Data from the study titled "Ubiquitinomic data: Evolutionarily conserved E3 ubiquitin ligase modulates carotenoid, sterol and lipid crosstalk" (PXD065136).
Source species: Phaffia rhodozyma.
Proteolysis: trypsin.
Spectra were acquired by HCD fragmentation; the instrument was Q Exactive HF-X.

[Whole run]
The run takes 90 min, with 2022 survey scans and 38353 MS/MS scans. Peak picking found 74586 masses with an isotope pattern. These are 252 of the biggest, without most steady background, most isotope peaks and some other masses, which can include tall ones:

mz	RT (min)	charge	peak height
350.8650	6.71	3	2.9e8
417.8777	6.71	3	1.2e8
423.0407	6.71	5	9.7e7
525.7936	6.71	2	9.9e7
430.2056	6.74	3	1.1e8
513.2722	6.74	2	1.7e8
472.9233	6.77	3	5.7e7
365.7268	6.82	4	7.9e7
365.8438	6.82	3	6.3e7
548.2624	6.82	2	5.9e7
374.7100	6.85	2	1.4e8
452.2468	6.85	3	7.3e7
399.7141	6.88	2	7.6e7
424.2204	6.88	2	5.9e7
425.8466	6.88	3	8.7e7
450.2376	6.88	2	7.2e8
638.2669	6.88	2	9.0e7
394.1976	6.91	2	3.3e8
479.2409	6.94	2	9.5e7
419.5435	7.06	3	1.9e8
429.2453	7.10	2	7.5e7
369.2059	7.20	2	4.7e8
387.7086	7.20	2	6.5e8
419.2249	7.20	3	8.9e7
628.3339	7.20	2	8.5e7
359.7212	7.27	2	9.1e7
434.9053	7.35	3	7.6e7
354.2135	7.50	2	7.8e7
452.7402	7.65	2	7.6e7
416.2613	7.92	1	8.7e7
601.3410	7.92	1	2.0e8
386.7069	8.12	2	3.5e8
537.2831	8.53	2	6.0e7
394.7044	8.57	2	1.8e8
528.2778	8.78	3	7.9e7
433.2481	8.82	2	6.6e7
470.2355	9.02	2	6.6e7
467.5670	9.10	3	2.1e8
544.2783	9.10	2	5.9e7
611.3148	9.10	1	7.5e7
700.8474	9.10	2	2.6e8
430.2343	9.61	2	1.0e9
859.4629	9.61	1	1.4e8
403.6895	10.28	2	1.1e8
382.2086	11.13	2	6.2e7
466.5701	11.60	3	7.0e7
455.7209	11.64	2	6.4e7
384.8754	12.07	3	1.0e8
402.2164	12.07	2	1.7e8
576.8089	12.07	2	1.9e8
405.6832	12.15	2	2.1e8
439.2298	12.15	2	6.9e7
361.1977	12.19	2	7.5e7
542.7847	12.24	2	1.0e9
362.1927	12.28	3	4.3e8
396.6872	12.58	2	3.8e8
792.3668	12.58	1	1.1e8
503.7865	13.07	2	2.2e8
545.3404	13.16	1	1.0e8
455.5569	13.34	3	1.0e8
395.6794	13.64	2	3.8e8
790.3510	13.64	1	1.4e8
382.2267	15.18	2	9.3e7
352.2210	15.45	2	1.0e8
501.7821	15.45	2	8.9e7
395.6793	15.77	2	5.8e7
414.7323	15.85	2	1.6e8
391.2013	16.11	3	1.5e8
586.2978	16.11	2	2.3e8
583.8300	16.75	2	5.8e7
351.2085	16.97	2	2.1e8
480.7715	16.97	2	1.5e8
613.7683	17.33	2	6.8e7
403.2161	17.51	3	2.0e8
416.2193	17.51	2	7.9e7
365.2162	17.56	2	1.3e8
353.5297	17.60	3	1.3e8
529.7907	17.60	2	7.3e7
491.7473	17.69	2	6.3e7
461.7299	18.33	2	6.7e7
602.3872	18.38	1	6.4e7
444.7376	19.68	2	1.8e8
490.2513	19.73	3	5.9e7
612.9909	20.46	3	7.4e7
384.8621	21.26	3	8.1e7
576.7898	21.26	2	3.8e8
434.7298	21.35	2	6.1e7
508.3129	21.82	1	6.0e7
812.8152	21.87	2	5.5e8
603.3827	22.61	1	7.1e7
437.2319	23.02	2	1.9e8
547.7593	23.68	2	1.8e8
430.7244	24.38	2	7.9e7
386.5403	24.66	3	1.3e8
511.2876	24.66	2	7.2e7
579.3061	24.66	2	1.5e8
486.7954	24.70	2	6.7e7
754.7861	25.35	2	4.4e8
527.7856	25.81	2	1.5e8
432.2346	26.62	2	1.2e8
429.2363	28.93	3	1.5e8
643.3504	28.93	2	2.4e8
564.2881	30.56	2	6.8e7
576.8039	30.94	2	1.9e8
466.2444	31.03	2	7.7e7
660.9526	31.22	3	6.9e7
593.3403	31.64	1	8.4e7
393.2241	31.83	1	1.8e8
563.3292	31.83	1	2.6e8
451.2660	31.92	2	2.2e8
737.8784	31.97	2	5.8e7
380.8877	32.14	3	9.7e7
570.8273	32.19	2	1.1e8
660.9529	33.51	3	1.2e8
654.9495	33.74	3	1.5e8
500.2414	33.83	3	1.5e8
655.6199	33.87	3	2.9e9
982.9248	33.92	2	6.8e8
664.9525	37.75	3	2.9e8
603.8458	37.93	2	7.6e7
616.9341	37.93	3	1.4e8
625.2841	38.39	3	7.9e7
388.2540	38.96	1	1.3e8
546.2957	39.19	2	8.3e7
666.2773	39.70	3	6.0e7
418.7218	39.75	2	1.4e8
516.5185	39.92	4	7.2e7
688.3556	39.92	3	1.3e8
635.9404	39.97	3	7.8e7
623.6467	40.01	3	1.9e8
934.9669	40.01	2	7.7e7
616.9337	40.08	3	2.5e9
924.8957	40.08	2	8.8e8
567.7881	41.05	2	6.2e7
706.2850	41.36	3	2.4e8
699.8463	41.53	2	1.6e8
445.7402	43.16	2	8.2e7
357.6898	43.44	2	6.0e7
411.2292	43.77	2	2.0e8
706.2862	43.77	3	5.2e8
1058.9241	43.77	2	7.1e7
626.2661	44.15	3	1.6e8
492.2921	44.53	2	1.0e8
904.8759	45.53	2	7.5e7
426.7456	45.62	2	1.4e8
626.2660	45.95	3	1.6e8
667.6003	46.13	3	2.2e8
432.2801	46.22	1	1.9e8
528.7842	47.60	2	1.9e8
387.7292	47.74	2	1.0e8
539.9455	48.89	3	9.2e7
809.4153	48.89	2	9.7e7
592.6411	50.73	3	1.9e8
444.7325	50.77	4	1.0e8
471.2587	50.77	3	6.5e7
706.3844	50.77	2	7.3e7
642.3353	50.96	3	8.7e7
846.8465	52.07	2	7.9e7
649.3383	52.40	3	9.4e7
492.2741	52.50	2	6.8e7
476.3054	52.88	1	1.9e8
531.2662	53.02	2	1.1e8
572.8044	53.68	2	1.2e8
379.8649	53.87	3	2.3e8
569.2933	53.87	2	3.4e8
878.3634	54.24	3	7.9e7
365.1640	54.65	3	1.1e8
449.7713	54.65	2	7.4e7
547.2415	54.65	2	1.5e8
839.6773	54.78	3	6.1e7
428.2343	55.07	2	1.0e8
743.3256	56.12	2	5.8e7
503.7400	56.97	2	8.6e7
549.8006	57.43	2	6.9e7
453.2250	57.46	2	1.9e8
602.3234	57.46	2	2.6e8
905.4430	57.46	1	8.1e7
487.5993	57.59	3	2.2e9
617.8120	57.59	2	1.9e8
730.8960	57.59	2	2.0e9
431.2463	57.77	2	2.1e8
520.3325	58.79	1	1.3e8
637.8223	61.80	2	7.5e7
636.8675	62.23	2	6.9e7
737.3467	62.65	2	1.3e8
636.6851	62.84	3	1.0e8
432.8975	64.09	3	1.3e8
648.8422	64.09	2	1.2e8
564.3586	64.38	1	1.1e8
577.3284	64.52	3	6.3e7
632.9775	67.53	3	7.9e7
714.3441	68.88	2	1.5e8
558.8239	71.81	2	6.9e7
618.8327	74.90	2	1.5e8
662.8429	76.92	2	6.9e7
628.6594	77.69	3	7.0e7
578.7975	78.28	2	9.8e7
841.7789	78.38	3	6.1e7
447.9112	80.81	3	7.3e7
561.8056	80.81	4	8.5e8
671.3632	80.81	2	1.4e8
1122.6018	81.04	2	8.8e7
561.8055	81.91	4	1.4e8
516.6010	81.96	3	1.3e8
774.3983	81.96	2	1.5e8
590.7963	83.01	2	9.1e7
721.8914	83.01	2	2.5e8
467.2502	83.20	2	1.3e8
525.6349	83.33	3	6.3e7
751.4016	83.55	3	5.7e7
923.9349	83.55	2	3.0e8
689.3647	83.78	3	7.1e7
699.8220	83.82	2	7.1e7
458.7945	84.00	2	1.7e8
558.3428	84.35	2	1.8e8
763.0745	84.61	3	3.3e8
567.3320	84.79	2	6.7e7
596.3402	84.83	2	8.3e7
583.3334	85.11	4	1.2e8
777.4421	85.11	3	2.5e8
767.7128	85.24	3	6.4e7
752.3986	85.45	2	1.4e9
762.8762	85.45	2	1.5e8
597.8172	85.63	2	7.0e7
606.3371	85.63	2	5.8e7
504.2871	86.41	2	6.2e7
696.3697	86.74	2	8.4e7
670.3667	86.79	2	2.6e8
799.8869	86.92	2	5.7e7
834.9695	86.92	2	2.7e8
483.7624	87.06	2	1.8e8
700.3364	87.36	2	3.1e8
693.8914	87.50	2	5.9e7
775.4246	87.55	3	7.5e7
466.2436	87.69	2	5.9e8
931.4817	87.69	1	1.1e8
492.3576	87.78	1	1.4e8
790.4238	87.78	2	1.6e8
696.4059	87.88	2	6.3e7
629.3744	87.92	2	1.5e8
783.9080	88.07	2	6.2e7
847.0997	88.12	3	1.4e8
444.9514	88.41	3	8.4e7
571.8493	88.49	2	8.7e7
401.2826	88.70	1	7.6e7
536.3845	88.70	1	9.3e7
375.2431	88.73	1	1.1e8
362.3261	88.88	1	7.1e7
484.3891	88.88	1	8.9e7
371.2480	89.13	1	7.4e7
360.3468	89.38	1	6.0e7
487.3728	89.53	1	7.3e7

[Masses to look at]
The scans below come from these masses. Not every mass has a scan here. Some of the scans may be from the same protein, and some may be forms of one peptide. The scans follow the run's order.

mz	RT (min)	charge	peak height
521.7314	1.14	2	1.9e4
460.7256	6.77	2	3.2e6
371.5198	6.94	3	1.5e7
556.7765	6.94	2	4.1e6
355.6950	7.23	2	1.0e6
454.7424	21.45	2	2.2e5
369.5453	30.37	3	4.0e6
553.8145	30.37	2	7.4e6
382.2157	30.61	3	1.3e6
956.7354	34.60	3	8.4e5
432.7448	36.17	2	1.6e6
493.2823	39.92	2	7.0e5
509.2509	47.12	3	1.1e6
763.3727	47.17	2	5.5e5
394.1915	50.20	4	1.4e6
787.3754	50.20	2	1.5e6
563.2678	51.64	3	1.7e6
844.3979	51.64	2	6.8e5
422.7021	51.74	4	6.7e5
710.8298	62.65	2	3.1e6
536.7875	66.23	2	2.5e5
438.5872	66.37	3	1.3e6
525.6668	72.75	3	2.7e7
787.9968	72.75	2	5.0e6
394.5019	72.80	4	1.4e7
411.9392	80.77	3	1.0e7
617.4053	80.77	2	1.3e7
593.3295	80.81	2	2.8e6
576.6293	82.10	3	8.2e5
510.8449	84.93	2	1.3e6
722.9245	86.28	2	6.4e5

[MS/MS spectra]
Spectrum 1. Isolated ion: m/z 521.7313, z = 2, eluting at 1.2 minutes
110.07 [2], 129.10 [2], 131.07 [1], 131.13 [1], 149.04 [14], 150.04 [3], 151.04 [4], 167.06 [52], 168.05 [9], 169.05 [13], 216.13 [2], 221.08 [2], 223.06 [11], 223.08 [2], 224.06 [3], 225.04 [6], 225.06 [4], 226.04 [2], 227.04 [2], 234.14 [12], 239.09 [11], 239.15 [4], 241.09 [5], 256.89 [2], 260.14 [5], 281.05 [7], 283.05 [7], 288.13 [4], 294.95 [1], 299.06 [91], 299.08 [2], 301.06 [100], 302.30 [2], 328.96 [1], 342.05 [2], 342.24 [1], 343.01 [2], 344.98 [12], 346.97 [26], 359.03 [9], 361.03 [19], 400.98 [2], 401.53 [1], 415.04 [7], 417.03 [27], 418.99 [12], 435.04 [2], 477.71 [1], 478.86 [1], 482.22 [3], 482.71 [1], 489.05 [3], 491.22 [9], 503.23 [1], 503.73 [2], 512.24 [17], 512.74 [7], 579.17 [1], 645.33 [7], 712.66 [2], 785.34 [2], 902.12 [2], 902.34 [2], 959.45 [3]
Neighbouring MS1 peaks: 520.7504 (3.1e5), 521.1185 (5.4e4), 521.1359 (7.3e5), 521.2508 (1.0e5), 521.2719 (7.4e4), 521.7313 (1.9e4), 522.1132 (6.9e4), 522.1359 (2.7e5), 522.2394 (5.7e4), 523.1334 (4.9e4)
Explained peaks: -
Assignment: unassigned

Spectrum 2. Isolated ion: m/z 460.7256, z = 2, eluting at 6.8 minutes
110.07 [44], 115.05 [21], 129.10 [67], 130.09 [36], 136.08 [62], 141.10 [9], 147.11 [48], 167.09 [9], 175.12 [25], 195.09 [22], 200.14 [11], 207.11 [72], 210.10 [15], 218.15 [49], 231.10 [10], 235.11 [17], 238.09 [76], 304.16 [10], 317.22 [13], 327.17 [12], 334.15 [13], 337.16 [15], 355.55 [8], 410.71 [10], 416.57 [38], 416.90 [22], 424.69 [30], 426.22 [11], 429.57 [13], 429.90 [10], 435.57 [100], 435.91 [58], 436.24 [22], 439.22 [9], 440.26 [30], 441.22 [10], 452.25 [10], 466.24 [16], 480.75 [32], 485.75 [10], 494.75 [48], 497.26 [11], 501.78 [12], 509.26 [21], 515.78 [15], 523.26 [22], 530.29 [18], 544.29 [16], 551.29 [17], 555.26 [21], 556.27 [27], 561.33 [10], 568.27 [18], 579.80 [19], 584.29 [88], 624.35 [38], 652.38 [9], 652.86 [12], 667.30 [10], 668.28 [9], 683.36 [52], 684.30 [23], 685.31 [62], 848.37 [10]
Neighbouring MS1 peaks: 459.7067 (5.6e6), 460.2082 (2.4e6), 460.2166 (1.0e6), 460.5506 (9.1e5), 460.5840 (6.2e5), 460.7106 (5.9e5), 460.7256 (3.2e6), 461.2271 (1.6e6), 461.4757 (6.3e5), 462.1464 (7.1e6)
Explained peaks:
* 175.12 = y1
* 426.22 = y4
* 497.26 = y5
* 584.29 = y6
* 683.36 = y7
* 410.71 = y8^2+
* 238.09 = b2
* 337.16 = b3
* 210.10 = a2
* 110.07 = immonium H
Assignment: [Carbamyl]-GHVSAGHGR
Match probability: 0.80
Lower-ranked matches: none
Source protein: 60s ribosomal protein l28 (A0A0F7SY71, Phaffia rhodozyma), if the peptide is right

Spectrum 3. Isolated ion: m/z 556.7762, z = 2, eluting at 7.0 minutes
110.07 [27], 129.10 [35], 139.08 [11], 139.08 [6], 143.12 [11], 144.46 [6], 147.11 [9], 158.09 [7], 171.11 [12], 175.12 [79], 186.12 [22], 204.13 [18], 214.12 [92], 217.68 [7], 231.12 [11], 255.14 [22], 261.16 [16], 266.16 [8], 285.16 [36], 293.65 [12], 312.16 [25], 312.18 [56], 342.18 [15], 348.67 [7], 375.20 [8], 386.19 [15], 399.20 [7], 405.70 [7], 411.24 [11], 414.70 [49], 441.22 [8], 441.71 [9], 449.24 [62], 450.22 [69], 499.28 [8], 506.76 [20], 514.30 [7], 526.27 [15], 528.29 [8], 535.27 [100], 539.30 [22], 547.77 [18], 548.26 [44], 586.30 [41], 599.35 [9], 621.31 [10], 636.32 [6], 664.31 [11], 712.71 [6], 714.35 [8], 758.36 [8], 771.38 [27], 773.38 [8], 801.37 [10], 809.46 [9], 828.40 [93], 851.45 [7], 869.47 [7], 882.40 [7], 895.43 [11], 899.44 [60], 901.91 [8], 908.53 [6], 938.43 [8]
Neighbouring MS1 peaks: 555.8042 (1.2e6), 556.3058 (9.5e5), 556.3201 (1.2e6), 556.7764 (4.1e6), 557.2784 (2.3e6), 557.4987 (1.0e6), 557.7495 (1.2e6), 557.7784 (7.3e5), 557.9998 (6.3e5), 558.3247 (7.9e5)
Explained peaks:
* 175.12 = y1
* 312.18 = y2
* 449.24 = y3
* 586.30 = y4
* 714.35 = y5
* 771.38 = y6
* 386.19 = y6^2+
* 828.40 = y7
* 414.70 = y7^2+
* 899.44 = y8
* 450.22 = y8^2+
* 506.76 = y9^2+
* 214.12 = b2
* 285.16 = b3
* 342.18 = b4
* 399.20 = b5
* 664.31 = b7
* 801.37 = b8
* 938.43 = b9
* 158.09 = y1-NH3
* 882.40 = y8-NH3
* 441.71 = y8-NH3^2+
* 186.12 = a2
* 636.32 = a7
* 773.38 = a8
* 547.77 = precursor-H2O^2+
* 548.26 = precursor-NH3^2+
* 110.07 = immonium H
Assignment: [Carbamyl]-GLAGGQHHHR
Match probability: 0.90
Lower-ranked matches: none
Source protein: 60s ribosomal protein l28 (A0A0F7SY71, Phaffia rhodozyma)

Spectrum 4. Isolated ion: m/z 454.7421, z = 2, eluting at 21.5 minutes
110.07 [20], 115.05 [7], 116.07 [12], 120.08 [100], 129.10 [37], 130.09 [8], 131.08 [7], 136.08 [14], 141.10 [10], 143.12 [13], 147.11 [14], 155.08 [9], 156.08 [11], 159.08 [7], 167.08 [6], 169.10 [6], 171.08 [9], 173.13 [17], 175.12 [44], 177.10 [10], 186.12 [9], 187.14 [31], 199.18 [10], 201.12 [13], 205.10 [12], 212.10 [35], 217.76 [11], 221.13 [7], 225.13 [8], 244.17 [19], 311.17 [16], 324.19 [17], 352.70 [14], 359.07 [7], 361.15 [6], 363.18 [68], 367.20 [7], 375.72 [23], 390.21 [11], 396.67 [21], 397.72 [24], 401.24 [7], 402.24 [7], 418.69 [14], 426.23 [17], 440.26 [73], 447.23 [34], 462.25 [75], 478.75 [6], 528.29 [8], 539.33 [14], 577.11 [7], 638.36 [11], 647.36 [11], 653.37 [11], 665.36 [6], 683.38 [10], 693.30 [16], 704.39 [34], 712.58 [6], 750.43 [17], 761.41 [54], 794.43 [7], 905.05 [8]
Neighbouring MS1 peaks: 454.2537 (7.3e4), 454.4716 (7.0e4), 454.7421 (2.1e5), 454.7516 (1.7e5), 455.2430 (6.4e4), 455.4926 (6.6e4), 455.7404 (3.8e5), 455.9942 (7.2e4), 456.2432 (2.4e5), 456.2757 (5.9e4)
Explained peaks:
* 175.12 = y1
* 363.18 = y3
* 462.25 = y4
* 704.39 = y5
* 352.70 = y5^2+
* 761.41 = y6
* 205.10 = b2
* 447.23 = b3
* 528.29 = b4-H2O
* 177.10 = a2
* 120.08 = immonium F
Assignment: FGK[GG]VGMR
Match probability: 0.99
Lower-ranked matches: none
Source protein: 60s ribosomal protein l28 (A0A0F7SY71, Phaffia rhodozyma)

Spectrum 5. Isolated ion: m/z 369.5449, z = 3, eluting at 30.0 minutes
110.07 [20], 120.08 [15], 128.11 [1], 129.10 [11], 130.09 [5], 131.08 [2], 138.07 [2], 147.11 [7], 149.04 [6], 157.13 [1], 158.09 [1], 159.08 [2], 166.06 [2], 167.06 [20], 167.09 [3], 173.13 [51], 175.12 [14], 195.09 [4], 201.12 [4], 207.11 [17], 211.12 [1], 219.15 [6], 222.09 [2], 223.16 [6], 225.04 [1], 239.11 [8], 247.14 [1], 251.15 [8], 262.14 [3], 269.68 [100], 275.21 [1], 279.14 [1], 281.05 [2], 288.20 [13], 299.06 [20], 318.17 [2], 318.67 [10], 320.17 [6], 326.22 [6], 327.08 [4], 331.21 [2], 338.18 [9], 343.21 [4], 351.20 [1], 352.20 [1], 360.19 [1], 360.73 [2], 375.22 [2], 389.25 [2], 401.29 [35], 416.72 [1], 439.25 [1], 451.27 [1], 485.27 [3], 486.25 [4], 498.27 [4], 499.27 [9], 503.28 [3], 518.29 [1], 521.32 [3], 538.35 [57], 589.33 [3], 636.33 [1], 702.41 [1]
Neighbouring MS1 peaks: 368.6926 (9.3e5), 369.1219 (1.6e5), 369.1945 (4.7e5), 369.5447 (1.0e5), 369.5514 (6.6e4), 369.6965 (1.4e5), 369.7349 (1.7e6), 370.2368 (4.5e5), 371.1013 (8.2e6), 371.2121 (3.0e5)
Explained peaks:
* 147.11 = y1
* 389.25 = y2
* 702.41 = y5
* 247.14 = b2
* 518.29 = b5
* 589.33 = b6
* 129.10 = y1-H2O
* 130.09 = y1-NH3
* 219.15 = a2
* 120.08 = immonium F
Assignment: FVSALAEK[GG]K
Match probability: 0.90
Lower-ranked matches: none
Source protein: 60s ribosomal protein l28 (A0A0F7SY71, Phaffia rhodozyma)

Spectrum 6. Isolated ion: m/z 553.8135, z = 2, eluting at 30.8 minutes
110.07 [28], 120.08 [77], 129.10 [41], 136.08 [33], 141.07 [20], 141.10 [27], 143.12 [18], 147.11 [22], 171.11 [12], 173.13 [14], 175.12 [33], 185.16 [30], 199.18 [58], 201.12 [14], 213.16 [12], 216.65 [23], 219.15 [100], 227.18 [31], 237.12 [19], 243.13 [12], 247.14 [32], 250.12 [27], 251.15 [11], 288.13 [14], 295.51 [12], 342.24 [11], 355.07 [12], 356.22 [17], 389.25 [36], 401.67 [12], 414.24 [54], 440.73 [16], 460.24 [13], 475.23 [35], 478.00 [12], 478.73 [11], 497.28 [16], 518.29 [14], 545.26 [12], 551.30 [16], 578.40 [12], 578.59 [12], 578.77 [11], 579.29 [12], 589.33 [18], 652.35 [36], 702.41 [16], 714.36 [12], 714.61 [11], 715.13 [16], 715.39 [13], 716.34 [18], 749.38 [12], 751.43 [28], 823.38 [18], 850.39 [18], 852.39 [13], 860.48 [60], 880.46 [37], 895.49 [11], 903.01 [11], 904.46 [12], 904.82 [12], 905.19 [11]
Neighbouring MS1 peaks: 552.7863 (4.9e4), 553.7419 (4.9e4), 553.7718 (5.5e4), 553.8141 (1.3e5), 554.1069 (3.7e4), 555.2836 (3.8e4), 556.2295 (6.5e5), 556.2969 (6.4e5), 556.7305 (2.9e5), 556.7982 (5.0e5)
Same neutral mass as scan 5, in a different charge state. Shared peaks include scan 5's b2, b5, b6, y1, y2 and y5.
Explained peaks:
* 147.11 = y1
* 389.25 = y2
* 702.41 = y5
* 860.48 = y7
* 247.14 = b2
* 518.29 = b5
* 589.33 = b6
* 129.10 = y1-H2O
* 219.15 = a2
* 120.08 = immonium F
Assignment: FVSALAEK[GG]K
Match probability: 0.99
Lower-ranked matches: none
Source protein: 60s ribosomal protein l28 (A0A0F7SY71, Phaffia rhodozyma)

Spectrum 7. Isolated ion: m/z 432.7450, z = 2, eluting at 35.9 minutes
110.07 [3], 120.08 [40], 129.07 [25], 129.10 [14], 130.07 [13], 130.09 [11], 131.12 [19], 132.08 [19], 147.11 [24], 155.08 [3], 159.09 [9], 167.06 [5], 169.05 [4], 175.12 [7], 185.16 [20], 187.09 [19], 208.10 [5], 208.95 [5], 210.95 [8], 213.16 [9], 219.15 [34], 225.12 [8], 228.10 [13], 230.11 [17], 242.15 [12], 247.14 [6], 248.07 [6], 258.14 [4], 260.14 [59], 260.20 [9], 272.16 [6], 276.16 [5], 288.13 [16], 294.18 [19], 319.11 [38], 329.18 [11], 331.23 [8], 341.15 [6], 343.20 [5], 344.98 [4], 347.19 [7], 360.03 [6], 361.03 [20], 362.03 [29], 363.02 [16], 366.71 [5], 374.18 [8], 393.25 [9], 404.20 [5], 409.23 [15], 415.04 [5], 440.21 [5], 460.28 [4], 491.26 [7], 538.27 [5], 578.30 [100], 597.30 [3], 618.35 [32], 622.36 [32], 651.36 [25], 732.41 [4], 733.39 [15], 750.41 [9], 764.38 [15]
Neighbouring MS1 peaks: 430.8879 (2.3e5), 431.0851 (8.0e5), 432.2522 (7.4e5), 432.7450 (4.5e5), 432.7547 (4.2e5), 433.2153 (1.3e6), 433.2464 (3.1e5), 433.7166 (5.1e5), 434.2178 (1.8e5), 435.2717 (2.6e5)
Relative to scan 6, the neutral mass is about 242.14 Da lighter. Recurring here: that scan's b2 and y1. Shifted by that mass: that scan's y5 to 460.28 (y4 here), y7 to 618.35 (y6 here).
Explained peaks:
* 147.11 = y1
* 276.16 = y2
* 347.19 = y3
* 460.28 = y4
* 618.35 = y6
* 247.14 = b2
* 129.10 = y1-H2O
* 130.09 = y1-NH3
* 258.14 = y2-H2O
* 329.18 = y3-H2O
* 219.15 = a2
* 120.08 = immonium F
Assignment: FVSALAEK
Match probability: 0.99
Lower-ranked matches: none
Source protein: 60s ribosomal protein l28 (A0A0F7SY71, Phaffia rhodozyma)
Another precursor seems to contribute: TWSC[Carbamidomethyl]AIK/2 at m/z 433.22, with y2 260.20, b2 288.13, y3 331.23, y4 491.26, y5 578.30, y6 764.38

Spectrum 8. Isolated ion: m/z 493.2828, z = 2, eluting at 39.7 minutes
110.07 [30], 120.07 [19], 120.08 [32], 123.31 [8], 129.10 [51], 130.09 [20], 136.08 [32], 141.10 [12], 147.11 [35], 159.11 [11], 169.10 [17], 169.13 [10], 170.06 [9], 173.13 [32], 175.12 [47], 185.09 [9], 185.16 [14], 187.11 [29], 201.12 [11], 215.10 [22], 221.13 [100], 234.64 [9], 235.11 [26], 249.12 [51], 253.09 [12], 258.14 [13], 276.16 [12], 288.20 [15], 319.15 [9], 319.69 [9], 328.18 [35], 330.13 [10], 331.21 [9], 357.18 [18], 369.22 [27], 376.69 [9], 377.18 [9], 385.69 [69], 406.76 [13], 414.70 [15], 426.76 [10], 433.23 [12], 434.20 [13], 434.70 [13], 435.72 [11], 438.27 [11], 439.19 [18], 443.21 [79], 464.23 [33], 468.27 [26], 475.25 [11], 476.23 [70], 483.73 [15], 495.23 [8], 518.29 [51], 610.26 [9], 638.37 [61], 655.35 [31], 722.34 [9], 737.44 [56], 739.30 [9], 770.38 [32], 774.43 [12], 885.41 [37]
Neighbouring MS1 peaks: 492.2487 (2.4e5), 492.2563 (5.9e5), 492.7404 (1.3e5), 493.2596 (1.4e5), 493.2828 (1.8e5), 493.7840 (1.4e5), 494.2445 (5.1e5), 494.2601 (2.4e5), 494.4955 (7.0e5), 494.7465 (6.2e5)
Explained peaks:
* 175.12 = y1
* 331.21 = y3
* 468.27 = y4
* 234.64 = y4^2+
* 638.37 = y6
* 319.69 = y6^2+
* 737.44 = y7
* 369.22 = y7^2+
* 249.12 = b2
* 518.29 = b5
* 655.35 = b6
* 328.18 = b6^2+
* 221.13 = a2
* 110.07 = immonium H
* 120.08 = immonium F
Assignment: TFVGIHGVR
Match probability: 0.98
Lower-ranked matches: none
Source protein: Arf3-interacting protein 1, N-terminal domain (A0A0F7SP26, Phaffia rhodozyma)

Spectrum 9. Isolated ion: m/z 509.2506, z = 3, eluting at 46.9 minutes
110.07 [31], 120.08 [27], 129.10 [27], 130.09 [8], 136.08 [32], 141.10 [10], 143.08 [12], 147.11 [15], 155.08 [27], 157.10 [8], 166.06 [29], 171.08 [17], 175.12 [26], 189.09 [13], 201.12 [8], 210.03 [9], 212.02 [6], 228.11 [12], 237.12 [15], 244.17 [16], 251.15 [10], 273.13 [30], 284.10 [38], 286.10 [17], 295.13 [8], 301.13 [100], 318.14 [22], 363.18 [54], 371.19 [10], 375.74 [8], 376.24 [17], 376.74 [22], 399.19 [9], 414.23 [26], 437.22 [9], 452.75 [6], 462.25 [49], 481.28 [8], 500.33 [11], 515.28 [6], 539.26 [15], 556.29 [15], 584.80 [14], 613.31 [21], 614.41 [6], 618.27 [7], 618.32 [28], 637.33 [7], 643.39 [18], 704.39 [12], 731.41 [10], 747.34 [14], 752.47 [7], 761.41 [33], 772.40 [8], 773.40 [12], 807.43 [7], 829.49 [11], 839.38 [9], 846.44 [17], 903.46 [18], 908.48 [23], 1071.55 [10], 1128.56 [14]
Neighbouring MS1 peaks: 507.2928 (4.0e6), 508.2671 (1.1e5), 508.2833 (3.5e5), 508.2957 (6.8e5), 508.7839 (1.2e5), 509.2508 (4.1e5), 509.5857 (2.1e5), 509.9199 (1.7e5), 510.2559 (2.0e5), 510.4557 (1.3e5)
Compared with scan 4, this peptide measures about 617.26 Da heavier. The peaks in common include that scan's y1, y3, y4, y5 and y6.
Explained peaks:
* 175.12 = y1
* 363.18 = y3
* 462.25 = y4
* 704.39 = y5
* 761.41 = y6
* 908.48 = y7
* 1071.55 = y8
* 1128.56 = y9
* 613.31 = y10^2+
* 301.13 = b2
* 618.27 = b5
* 273.13 = a2
* 129.10 = int VG-CO
* 155.08 = int PG
* 157.10 = int VG
* 318.14 = int PGY
* 110.07 = immonium H
* 120.08 = immonium F
* 136.08 = immonium Y
Assignment: YHPGYFGK[GG]VGMR
Match probability: 0.99
Lower-ranked matches: none
Source protein: 60s ribosomal protein l28 (A0A0F7SY71, Phaffia rhodozyma)

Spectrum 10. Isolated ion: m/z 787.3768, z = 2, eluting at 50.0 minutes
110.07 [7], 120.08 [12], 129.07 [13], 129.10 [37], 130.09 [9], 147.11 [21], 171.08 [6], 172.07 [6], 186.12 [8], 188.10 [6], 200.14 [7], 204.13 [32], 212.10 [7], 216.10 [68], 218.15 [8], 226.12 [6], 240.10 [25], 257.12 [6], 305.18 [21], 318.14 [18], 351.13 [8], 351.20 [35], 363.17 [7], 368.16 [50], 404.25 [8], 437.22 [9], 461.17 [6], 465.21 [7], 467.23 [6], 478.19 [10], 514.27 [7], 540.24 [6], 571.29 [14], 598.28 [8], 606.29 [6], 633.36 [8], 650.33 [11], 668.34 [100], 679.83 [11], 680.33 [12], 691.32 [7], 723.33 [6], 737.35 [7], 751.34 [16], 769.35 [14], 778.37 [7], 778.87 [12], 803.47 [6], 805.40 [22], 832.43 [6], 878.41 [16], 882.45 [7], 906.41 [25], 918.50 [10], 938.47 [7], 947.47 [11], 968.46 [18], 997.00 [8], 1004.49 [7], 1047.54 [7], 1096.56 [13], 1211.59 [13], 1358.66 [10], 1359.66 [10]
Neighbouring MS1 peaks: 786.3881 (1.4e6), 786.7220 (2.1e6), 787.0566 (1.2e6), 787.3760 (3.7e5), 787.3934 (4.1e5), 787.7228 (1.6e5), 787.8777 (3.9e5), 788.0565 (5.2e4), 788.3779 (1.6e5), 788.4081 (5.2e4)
Explained peaks:
* 147.11 = y1
* 204.13 = y2
* 351.20 = y3
* 514.27 = y4
* 571.29 = y5
* 668.34 = y6
* 805.40 = y7
* 968.46 = y8
* 1096.56 = y9
* 1211.59 = y10
* 1358.66 = y11
* 679.83 = y11^2+
* 216.10 = b2
* 363.17 = b3
* 478.19 = b4
* 606.29 = b5
* 769.35 = b6
* 906.41 = b7
* 129.10 = y1-H2O
* 130.09 = y1-NH3
* 186.12 = y2-H2O
* 461.17 = b4-NH3
* 751.34 = b6-H2O
* 188.10 = a2
* 878.41 = a7
* 778.37 = precursor-H2O^2+
* 778.87 = precursor-NH3^2+
* 318.14 = int PGY
* 465.21 = int PGYF
* 110.07 = immonium H
* 120.08 = immonium F
* 680.33 = y11^2+ iso1
* 1359.66 = y11 iso1
Assignment: TNFDKYHPGYFGK
Match probability: 0.99
Lower-ranked matches: none
Source protein: 60s ribosomal protein l28 (A0A0F7SY71, Phaffia rhodozyma)

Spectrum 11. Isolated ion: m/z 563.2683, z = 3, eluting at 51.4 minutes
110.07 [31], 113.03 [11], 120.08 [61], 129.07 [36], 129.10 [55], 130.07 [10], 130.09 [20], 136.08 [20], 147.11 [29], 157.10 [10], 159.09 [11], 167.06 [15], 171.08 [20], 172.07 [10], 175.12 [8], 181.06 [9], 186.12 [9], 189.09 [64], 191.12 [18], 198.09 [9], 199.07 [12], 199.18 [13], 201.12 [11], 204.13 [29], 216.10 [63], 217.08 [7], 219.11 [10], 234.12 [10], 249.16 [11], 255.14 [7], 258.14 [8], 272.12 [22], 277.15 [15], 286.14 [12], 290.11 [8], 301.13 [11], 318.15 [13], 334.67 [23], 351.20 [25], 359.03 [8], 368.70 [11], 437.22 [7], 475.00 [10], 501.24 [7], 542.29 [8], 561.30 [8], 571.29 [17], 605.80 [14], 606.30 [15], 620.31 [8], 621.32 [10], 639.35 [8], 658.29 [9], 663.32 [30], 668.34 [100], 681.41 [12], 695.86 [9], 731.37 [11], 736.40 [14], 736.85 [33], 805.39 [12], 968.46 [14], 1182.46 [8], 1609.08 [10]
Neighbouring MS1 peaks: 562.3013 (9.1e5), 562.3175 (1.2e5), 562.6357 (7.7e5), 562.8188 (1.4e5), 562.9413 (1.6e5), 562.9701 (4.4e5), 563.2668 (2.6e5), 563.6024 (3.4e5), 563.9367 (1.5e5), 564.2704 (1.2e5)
Compared with scan 10, the neutral mass is about 114.04 Da heavier. The peaks in common include scan 10's b2, y1, y2, y3, y5, y6, y7 and y8. Shifted by that mass, divided by the ion's charge: that scan's y11^2+ to 736.85.
Explained peaks:
* 147.11 = y1
* 204.13 = y2
* 351.20 = y3
* 571.29 = y5
* 668.34 = y6
* 334.67 = y6^2+
* 805.39 = y7
* 968.46 = y8
* 605.80 = y9^2+
* 663.32 = y10^2+
* 736.85 = y11^2+
* 216.10 = b2
* 129.10 = y1-H2O
* 130.09 = y1-NH3
* 186.12 = y2-H2O
* 198.09 = b2-H2O
* 199.07 = b2-NH3
* 301.13 = int YH
* 318.15 = int PGY
* 658.29 = int DK[GG]YH
* 110.07 = immonium H
* 120.08 = immonium F
* 136.08 = immonium Y
* 606.30 = y9^2+ iso1
Assignment: TNFDK[GG]YHPGYFGK
Match probability: 0.99
Lower-ranked matches: none
Source protein: 60s ribosomal protein l28 (A0A0F7SY71, Phaffia rhodozyma)

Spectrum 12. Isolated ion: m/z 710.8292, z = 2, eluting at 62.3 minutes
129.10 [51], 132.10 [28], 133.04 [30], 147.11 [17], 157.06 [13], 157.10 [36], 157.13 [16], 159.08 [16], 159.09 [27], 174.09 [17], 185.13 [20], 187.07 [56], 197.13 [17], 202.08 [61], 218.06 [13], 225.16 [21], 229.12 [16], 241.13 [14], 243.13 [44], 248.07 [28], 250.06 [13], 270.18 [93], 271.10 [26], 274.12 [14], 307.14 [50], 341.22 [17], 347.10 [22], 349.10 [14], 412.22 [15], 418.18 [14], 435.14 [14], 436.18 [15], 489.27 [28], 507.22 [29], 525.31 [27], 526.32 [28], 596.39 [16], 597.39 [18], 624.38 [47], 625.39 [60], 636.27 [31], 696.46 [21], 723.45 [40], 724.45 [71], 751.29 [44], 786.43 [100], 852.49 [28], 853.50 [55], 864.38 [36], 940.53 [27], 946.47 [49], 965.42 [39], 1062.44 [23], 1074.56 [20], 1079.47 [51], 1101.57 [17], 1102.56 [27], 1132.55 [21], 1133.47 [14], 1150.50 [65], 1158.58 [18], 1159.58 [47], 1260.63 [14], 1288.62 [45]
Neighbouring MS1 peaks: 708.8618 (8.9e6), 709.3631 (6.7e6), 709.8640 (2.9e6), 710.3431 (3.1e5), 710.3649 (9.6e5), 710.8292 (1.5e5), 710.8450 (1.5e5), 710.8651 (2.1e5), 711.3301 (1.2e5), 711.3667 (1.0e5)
Explained peaks:
* 147.11 = y1
* 489.27 = y4
* 786.43 = y7
* 946.47 = y8
* 1132.55 = y9
* 202.08 = b2
* 129.10 = y1-H2O
* 271.10 = b3-H2O
* 174.09 = a2
* 133.04 = immonium C(cam)
* 159.09 = immonium W
Assignment: NSSWC[Carbamidomethyl]PTVNIDK
Match probability: 0.99
Lower-ranked matches: none
Source protein: 60s ribosomal protein l28 (A0A0F7SY71, Phaffia rhodozyma)
Another precursor seems to contribute: GVIANTLDEAEC[Carbamidomethyl]K/2 at m/z 710.34, with b2 157.10, b3 270.18, y2 307.14, b4 341.22, y3 436.18, y4 507.22, y5 636.27, y6 751.29, y7 864.38, y8 965.42, y9 1079.47, y10 1150.50

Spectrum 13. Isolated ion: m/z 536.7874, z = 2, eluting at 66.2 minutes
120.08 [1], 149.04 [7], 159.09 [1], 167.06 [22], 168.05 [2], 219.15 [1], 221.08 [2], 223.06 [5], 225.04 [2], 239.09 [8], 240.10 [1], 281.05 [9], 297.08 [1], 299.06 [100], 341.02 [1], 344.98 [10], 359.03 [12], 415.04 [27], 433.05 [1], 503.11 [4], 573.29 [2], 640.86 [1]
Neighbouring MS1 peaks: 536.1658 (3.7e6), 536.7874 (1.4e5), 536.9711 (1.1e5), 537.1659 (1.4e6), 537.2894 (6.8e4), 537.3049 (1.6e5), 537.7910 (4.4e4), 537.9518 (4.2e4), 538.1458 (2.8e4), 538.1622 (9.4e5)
Explained peaks:
* 573.29 = y5
* 159.09 = immonium W
Assignment: WTLVPAEEK
Match probability: 0.55
Lower-ranked matches: none
Source protein: 60s ribosomal protein l28 (A0A0F7SY71, Phaffia rhodozyma), if the peptide is right

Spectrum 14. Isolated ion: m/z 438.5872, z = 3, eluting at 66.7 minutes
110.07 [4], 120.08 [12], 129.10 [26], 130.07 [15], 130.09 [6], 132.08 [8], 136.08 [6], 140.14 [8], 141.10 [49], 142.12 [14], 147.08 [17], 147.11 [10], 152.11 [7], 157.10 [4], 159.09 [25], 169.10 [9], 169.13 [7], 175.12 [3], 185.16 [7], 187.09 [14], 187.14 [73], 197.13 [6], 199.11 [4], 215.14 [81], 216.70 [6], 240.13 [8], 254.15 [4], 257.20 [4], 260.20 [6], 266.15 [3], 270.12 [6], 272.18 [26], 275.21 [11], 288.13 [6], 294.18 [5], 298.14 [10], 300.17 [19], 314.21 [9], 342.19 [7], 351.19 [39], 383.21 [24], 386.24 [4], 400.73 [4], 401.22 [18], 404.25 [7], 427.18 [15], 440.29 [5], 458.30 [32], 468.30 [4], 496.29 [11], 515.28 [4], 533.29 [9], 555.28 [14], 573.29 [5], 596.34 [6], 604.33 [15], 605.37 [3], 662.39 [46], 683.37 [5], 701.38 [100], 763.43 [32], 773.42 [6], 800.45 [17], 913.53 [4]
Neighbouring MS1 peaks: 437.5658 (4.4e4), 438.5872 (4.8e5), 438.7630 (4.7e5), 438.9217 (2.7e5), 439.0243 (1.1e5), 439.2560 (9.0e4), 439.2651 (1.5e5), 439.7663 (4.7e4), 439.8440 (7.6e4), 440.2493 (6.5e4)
Explained peaks:
* 147.11 = y1
* 275.21 = y2
* 404.25 = y3
* 533.29 = y4
* 604.33 = y5
* 701.38 = y6
* 351.19 = y6^2+
* 800.45 = y7
* 400.73 = y7^2+
* 913.53 = y8
* 300.17 = b2
* 401.22 = b3
* 129.10 = y1-H2O
* 130.09 = y1-NH3
* 257.20 = y2-H2O
* 386.24 = y3-H2O
* 515.28 = y4-H2O
* 683.37 = y6-H2O
* 342.19 = y6-H2O^2+
* 383.21 = b3-H2O
* 496.29 = b4-H2O
* 272.18 = a2
* 141.10 = int PA-CO
* 169.10 = int PA
* 169.13 = int VP-CO
* 187.14 = int TL-CO
* 197.13 = int VP
* 215.14 = int TL
* 270.12 = int WT-H2O
* 288.13 = int WT
* 298.14 = int PAE
* 314.21 = int TLV
* 427.18 = int PAEE
* 555.28 = int PAEEK
* 159.09 = immonium W
Assignment: LWTLVPAEEKK
Match probability: 0.99
Lower-ranked matches: none
Source protein: 60s ribosomal protein l28 (A0A0F7SY71, Phaffia rhodozyma)

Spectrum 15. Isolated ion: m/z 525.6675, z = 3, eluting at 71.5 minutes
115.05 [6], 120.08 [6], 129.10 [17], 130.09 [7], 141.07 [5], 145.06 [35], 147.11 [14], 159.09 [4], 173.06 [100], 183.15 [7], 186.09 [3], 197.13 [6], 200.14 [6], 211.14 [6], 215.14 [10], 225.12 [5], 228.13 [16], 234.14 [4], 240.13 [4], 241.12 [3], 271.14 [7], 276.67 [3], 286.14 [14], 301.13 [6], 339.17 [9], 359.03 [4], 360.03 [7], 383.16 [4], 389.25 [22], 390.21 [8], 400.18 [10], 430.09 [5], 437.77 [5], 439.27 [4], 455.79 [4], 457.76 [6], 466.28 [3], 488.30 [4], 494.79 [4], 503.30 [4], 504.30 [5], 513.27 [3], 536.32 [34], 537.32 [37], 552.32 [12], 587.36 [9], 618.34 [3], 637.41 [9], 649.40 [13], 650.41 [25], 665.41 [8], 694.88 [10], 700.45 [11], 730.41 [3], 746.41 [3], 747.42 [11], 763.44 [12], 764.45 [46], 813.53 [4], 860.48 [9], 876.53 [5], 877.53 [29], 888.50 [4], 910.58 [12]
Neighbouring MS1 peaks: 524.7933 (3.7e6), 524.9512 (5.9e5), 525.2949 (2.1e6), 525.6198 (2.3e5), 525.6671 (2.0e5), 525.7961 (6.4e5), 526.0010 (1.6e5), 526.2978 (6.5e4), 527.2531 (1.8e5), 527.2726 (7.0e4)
Explained peaks:
* 488.30 = y3
* 587.36 = y4
* 700.45 = y5
* 813.53 = y6
* 910.58 = y7
* 455.79 = y7^2+
* 552.32 = b5
* 276.67 = b5^2+
* 665.41 = b6
* 637.41 = a6
Assignment: GRLPQIPLIVK[GG]AR
Match probability: 0.90
Lower-ranked matches: none
Source protein: 60s ribosomal protein l28 (A0A0F7SY71, Phaffia rhodozyma)

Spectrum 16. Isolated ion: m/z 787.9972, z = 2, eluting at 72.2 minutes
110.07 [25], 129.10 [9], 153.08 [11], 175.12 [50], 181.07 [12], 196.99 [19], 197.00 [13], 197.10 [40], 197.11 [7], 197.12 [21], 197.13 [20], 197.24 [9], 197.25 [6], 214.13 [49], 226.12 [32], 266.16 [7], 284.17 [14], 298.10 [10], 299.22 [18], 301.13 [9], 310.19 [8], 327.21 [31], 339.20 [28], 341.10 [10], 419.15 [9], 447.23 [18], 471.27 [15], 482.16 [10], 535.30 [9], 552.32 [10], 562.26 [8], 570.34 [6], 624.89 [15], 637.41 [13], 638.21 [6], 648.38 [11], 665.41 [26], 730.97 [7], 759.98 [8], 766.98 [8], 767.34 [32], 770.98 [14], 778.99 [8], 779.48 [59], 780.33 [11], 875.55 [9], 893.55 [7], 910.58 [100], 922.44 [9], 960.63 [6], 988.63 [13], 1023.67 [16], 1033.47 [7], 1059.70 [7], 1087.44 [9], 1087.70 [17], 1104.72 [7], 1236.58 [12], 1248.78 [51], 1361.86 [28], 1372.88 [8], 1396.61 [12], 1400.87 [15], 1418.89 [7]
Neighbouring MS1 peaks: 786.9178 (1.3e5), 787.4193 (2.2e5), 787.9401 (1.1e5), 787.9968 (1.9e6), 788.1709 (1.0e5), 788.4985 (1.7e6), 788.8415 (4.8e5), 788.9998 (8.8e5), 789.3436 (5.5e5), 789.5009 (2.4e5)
Same neutral mass as scan 15, at another charge. Recurring here: that scan's b5, b6 and y7.
Explained peaks:
* 175.12 = y1
* 910.58 = y7
* 1023.67 = y8
* 1248.78 = y10
* 624.89 = y10^2+
* 1361.86 = y11
* 214.13 = b2
* 327.21 = b3
* 552.32 = b5
* 665.41 = b6
* 875.55 = b8
* 988.63 = b9
* 1087.70 = b10
* 1400.87 = b12
* 471.27 = y3-NH3
* 570.34 = y4-NH3
* 893.55 = y7-NH3
* 197.10 = b2-NH3
* 310.19 = b3-NH3
* 535.30 = b5-NH3
* 648.38 = b6-NH3
* 299.22 = a3
* 637.41 = a6
* 960.63 = a9
* 1059.70 = a10
* 1372.88 = a12
* 778.99 = precursor-H2O^2+
* 779.48 = precursor-NH3^2+
* 226.12 = int PQ
* 339.20 = int LPQ
Assignment: GRLPQIPLIVK[GG]AR
Match probability: 0.99
Lower-ranked matches: none
Source protein: 60s ribosomal protein l28 (A0A0F7SY71, Phaffia rhodozyma)

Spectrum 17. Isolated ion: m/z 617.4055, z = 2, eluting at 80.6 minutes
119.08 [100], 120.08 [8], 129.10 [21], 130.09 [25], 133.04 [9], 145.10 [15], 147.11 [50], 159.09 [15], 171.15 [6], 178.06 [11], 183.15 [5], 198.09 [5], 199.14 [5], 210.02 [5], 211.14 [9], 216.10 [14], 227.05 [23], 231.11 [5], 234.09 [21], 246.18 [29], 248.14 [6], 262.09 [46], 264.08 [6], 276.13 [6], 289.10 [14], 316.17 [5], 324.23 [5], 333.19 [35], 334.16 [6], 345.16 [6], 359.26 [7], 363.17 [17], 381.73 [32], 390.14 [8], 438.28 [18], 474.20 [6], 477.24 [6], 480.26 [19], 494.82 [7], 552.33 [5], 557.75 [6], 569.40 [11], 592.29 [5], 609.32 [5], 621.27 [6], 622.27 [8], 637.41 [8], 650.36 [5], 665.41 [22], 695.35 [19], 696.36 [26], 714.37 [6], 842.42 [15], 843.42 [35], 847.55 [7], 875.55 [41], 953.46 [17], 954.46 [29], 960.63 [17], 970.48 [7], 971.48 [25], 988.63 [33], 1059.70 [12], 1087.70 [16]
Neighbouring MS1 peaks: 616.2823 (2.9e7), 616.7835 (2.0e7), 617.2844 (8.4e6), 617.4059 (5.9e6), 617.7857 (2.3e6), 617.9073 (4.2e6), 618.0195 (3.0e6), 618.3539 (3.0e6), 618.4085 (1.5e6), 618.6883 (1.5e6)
Relative to scan 16, this peptide measures about 341.18 Da lighter. Shared peaks include scan 16's b5, b6, b8, b9 and b10. Moved by the same mass: scan 16's y7 to 569.40 (y5 here).
Explained peaks:
* 147.11 = y1
* 246.18 = y2
* 359.26 = y3
* 569.40 = y5
* 552.33 = b5
* 665.41 = b6
* 381.73 = b7^2+
* 875.55 = b8
* 438.28 = b8^2+
* 988.63 = b9
* 494.82 = b9^2+
* 1087.70 = b10
* 129.10 = y1-H2O
* 130.09 = y1-NH3
* 637.41 = a6
* 847.55 = a8
* 960.63 = a9
* 1059.70 = a10
* 324.23 = int IPL
Assignment: GRLPQIPLIVK
Match probability: 0.99
Lower-ranked matches: none
Source protein: 60s ribosomal protein l28 (A0A0F7SY71, Phaffia rhodozyma)
Another precursor seems to contribute: TC[Carbamidomethyl]QFSQFWK/2 at m/z 616.28, with b2 262.09, y2 333.19, b3 390.14, y3 480.26, y5 695.35, y6 842.42, y7 970.48

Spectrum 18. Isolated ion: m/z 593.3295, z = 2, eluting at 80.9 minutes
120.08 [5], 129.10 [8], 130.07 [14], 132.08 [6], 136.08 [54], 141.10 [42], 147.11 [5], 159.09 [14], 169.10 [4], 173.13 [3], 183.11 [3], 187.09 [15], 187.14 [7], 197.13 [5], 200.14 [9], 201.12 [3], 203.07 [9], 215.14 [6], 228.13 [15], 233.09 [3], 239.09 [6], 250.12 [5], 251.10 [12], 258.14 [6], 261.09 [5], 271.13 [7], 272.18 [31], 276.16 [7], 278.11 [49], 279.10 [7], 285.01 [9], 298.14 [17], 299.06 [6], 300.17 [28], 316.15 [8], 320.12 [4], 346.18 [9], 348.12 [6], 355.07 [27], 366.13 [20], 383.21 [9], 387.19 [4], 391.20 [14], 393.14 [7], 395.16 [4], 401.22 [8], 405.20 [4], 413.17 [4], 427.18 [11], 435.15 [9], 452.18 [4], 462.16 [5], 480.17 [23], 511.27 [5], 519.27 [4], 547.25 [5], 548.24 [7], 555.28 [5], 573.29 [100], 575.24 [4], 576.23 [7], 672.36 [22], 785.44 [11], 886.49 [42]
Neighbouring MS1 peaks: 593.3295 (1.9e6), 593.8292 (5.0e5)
Relative to scan 14, the neutral mass is about 128.10 Da lighter. Recurring here: scan 14's b2, b3 and y1. Shifted by that mass: scan 14's y3 to 276.16 (y2 here), y4 to 405.20 (y3 here), y6 to 573.29 (y5 here), y7 to 672.36 (y6 here), y8 to 785.44 (y7 here).
Explained peaks:
* 147.11 = y1
* 276.16 = y2
* 405.20 = y3
* 573.29 = y5
* 672.36 = y6
* 785.44 = y7
* 886.49 = y8
* 300.17 = b2
* 401.22 = b3
* 129.10 = y1-H2O
* 258.14 = y2-H2O
* 387.19 = y3-H2O
* 555.28 = y5-H2O
* 383.21 = b3-H2O
* 272.18 = a2
* 298.14 = int PAE
* 427.18 = int PAEE
* 159.09 = immonium W
Assignment: LWTLVPAEEK
Match probability: 0.99
Lower-ranked matches: none
Source protein: 60s ribosomal protein l28 (A0A0F7SY71, Phaffia rhodozyma)

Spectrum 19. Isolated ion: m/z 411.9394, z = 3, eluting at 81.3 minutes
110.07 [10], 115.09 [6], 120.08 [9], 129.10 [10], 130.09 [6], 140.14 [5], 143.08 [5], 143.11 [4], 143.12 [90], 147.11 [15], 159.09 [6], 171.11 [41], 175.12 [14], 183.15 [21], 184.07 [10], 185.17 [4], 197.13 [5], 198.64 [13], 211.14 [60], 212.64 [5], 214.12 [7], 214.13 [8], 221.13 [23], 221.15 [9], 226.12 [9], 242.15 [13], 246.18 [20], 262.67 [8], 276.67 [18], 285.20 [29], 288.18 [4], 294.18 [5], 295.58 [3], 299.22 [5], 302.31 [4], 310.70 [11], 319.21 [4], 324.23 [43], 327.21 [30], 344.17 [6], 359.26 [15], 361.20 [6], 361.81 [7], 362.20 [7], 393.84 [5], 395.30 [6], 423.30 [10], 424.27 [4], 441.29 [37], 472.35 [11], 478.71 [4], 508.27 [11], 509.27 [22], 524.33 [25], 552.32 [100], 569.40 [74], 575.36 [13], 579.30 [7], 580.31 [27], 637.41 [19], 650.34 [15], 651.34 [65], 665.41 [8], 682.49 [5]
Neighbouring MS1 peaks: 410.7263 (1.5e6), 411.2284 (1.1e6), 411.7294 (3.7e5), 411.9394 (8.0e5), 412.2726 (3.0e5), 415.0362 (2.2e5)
Same neutral mass as scan 17, in a different charge state. The peaks in common include that scan's b5, b6, y1, y2, y3 and y5.
Explained peaks:
* 147.11 = y1
* 246.18 = y2
* 359.26 = y3
* 472.35 = y4
* 569.40 = y5
* 285.20 = y5^2+
* 682.49 = y6
* 214.13 = b2
* 327.21 = b3
* 424.27 = b4
* 212.64 = b4^2+
* 552.32 = b5
* 276.67 = b5^2+
* 665.41 = b6
* 129.10 = y1-H2O
* 130.09 = y1-NH3
* 299.22 = a3
* 524.33 = a5
* 637.41 = a6
* 324.23 = int IPL
* 423.30 = int PLIV
Assignment: GRLPQIPLIVK
Match probability: 0.99
Lower-ranked matches: none
Source protein: 60s ribosomal protein l28 (A0A0F7SY71, Phaffia rhodozyma)

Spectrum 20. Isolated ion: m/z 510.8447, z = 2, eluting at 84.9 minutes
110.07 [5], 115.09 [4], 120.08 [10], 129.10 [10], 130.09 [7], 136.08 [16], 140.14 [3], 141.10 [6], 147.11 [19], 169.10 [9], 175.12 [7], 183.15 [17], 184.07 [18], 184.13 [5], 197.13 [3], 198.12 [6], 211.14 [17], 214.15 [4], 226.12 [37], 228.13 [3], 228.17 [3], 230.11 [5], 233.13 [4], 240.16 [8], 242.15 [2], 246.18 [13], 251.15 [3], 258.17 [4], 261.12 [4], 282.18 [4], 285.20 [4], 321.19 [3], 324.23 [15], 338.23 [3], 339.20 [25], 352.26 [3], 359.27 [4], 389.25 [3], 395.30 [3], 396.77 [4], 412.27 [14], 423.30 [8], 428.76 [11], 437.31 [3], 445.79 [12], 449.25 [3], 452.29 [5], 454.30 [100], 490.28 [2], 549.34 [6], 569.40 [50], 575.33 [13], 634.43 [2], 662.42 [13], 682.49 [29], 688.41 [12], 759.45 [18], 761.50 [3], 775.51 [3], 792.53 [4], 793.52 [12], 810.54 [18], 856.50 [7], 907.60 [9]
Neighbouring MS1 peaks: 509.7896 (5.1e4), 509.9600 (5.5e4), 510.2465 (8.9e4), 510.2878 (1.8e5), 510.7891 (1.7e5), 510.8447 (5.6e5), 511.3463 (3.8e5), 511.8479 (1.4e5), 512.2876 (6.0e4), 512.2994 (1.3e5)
Compared with scan 19, this peptide measures about 213.12 Da lighter. Shared peaks include that scan's y1, y2, y3, y5, y5^2+ and y6. Moved by the same mass: that scan's b4 to 211.14 (b2 here), b5 to 339.20 (b3 here), b6 to 452.29 (b4 here).
Explained peaks:
* 147.11 = y1
* 246.18 = y2
* 359.27 = y3
* 569.40 = y5
* 285.20 = y5^2+
* 682.49 = y6
* 810.54 = y7
* 907.60 = y8
* 454.30 = y8^2+
* 211.14 = b2
* 339.20 = b3
* 452.29 = b4
* 549.34 = b5
* 662.42 = b6
* 775.51 = b7
* 129.10 = y1-H2O
* 130.09 = y1-NH3
* 228.17 = y2-H2O
* 793.52 = y7-NH3
* 445.79 = y8-NH3^2+
* 321.19 = b3-H2O
* 183.15 = a2
* 634.43 = a6
* 198.12 = int PQ-CO
* 214.15 = int QI-CO
* 226.12 = int PQ
* 242.15 = int QI
* 324.23 = int IPL
* 423.30 = int PLIV
* 437.31 = int IPLI
Assignment: LPQIPLIVK
Match probability: 0.99
Lower-ranked matches: none
Source protein: 60s ribosomal protein l28 (A0A0F7SY71, Phaffia rhodozyma)

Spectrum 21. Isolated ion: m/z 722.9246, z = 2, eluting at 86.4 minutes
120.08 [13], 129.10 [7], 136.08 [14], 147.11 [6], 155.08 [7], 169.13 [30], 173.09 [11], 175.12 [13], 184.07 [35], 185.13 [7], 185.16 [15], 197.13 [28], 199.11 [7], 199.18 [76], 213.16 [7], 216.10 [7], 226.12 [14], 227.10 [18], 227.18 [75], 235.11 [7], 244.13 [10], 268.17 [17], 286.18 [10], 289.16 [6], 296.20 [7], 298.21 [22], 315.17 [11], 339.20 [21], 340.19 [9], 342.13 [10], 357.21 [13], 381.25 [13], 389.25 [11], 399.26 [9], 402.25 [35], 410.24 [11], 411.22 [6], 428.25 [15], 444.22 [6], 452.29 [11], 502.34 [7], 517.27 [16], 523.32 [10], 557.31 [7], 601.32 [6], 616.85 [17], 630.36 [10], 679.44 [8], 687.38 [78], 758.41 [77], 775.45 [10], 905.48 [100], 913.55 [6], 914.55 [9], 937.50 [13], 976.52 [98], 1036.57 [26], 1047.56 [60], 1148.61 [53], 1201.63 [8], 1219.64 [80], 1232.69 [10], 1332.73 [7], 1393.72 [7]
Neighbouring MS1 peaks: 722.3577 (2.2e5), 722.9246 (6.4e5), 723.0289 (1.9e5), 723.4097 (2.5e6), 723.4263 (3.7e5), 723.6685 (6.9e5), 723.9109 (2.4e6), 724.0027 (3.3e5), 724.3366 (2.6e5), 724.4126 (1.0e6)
Explained peaks:
* 147.11 = y1
* 937.50 = y9
* 1036.57 = y10
* 1232.69 = y12
* 616.85 = y12^2+
* 213.16 = b2
* 129.10 = y1-H2O
* 185.16 = a2
* 136.08 = immonium Y
Assignment: LVPVVDTLALGYGK
Match probability: 0.60
Lower-ranked matches: none
Source protein: 60s ribosomal protein l28 (A0A0F7SY71, Phaffia rhodozyma), if the peptide is right

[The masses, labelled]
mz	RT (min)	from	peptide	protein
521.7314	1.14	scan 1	unassigned	-
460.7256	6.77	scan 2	[Carbamyl]-GHVSAGHGR (uncertain)	60s ribosomal protein l28 (A0A0F7SY71), if the peptide is right
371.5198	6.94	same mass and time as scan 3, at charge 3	[Carbamyl]-GLAGGQHHHR	60s ribosomal protein l28 (A0A0F7SY71)
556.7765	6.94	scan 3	[Carbamyl]-GLAGGQHHHR	60s ribosomal protein l28 (A0A0F7SY71)
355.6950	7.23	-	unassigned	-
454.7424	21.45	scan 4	FGK[GG]VGMR	60s ribosomal protein l28 (A0A0F7SY71)
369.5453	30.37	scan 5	FVSALAEK[GG]K	60s ribosomal protein l28 (A0A0F7SY71)
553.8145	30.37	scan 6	FVSALAEK[GG]K	60s ribosomal protein l28 (A0A0F7SY71)
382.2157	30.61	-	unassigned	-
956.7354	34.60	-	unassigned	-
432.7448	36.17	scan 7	FVSALAEK	60s ribosomal protein l28 (A0A0F7SY71)
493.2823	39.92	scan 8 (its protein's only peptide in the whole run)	TFVGIHGVR	Arf3-interacting protein 1, N-terminal domain (A0A0F7SP26) (rests on one peptide)
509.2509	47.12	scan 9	YHPGYFGK[GG]VGMR	60s ribosomal protein l28 (A0A0F7SY71)
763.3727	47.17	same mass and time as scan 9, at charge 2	YHPGYFGK[GG]VGMR	60s ribosomal protein l28 (A0A0F7SY71)
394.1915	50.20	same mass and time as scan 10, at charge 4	TNFDKYHPGYFGK	60s ribosomal protein l28 (A0A0F7SY71)
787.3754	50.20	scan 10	TNFDKYHPGYFGK	60s ribosomal protein l28 (A0A0F7SY71)
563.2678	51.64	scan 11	TNFDK[GG]YHPGYFGK	60s ribosomal protein l28 (A0A0F7SY71)
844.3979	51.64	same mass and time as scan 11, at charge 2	TNFDK[GG]YHPGYFGK	60s ribosomal protein l28 (A0A0F7SY71)
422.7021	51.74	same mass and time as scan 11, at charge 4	TNFDK[GG]YHPGYFGK	60s ribosomal protein l28 (A0A0F7SY71)
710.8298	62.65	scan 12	NSSWC[Carbamidomethyl]PTVNIDK	60s ribosomal protein l28 (A0A0F7SY71)
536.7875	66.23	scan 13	WTLVPAEEK (uncertain)	60s ribosomal protein l28 (A0A0F7SY71), if the peptide is right
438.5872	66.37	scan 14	LWTLVPAEEKK	60s ribosomal protein l28 (A0A0F7SY71)
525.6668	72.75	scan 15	GRLPQIPLIVK[GG]AR	60s ribosomal protein l28 (A0A0F7SY71)
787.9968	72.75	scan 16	GRLPQIPLIVK[GG]AR	60s ribosomal protein l28 (A0A0F7SY71)
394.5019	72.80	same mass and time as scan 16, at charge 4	GRLPQIPLIVK[GG]AR	60s ribosomal protein l28 (A0A0F7SY71)
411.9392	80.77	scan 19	GRLPQIPLIVK	60s ribosomal protein l28 (A0A0F7SY71)
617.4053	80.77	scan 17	GRLPQIPLIVK	60s ribosomal protein l28 (A0A0F7SY71)
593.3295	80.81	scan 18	LWTLVPAEEK	60s ribosomal protein l28 (A0A0F7SY71)
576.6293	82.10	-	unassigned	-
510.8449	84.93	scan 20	LPQIPLIVK	60s ribosomal protein l28 (A0A0F7SY71)
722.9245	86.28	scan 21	LVPVVDTLALGYGK (uncertain)	60s ribosomal protein l28 (A0A0F7SY71), if the peptide is right

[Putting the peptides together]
- Scans 3, 4, 5, 6, 7, 9, 10, 11, 12, 14, 15, 16, 17, 18, 19 and 20: 12 peptides of 60s ribosomal protein l28 (A0A0F7SY71, Phaffia rhodozyma). These scans cover residues 33-59, 66-88 and 115-136 of its 148 residues. Scans 2, 13 and 21 may belong here too.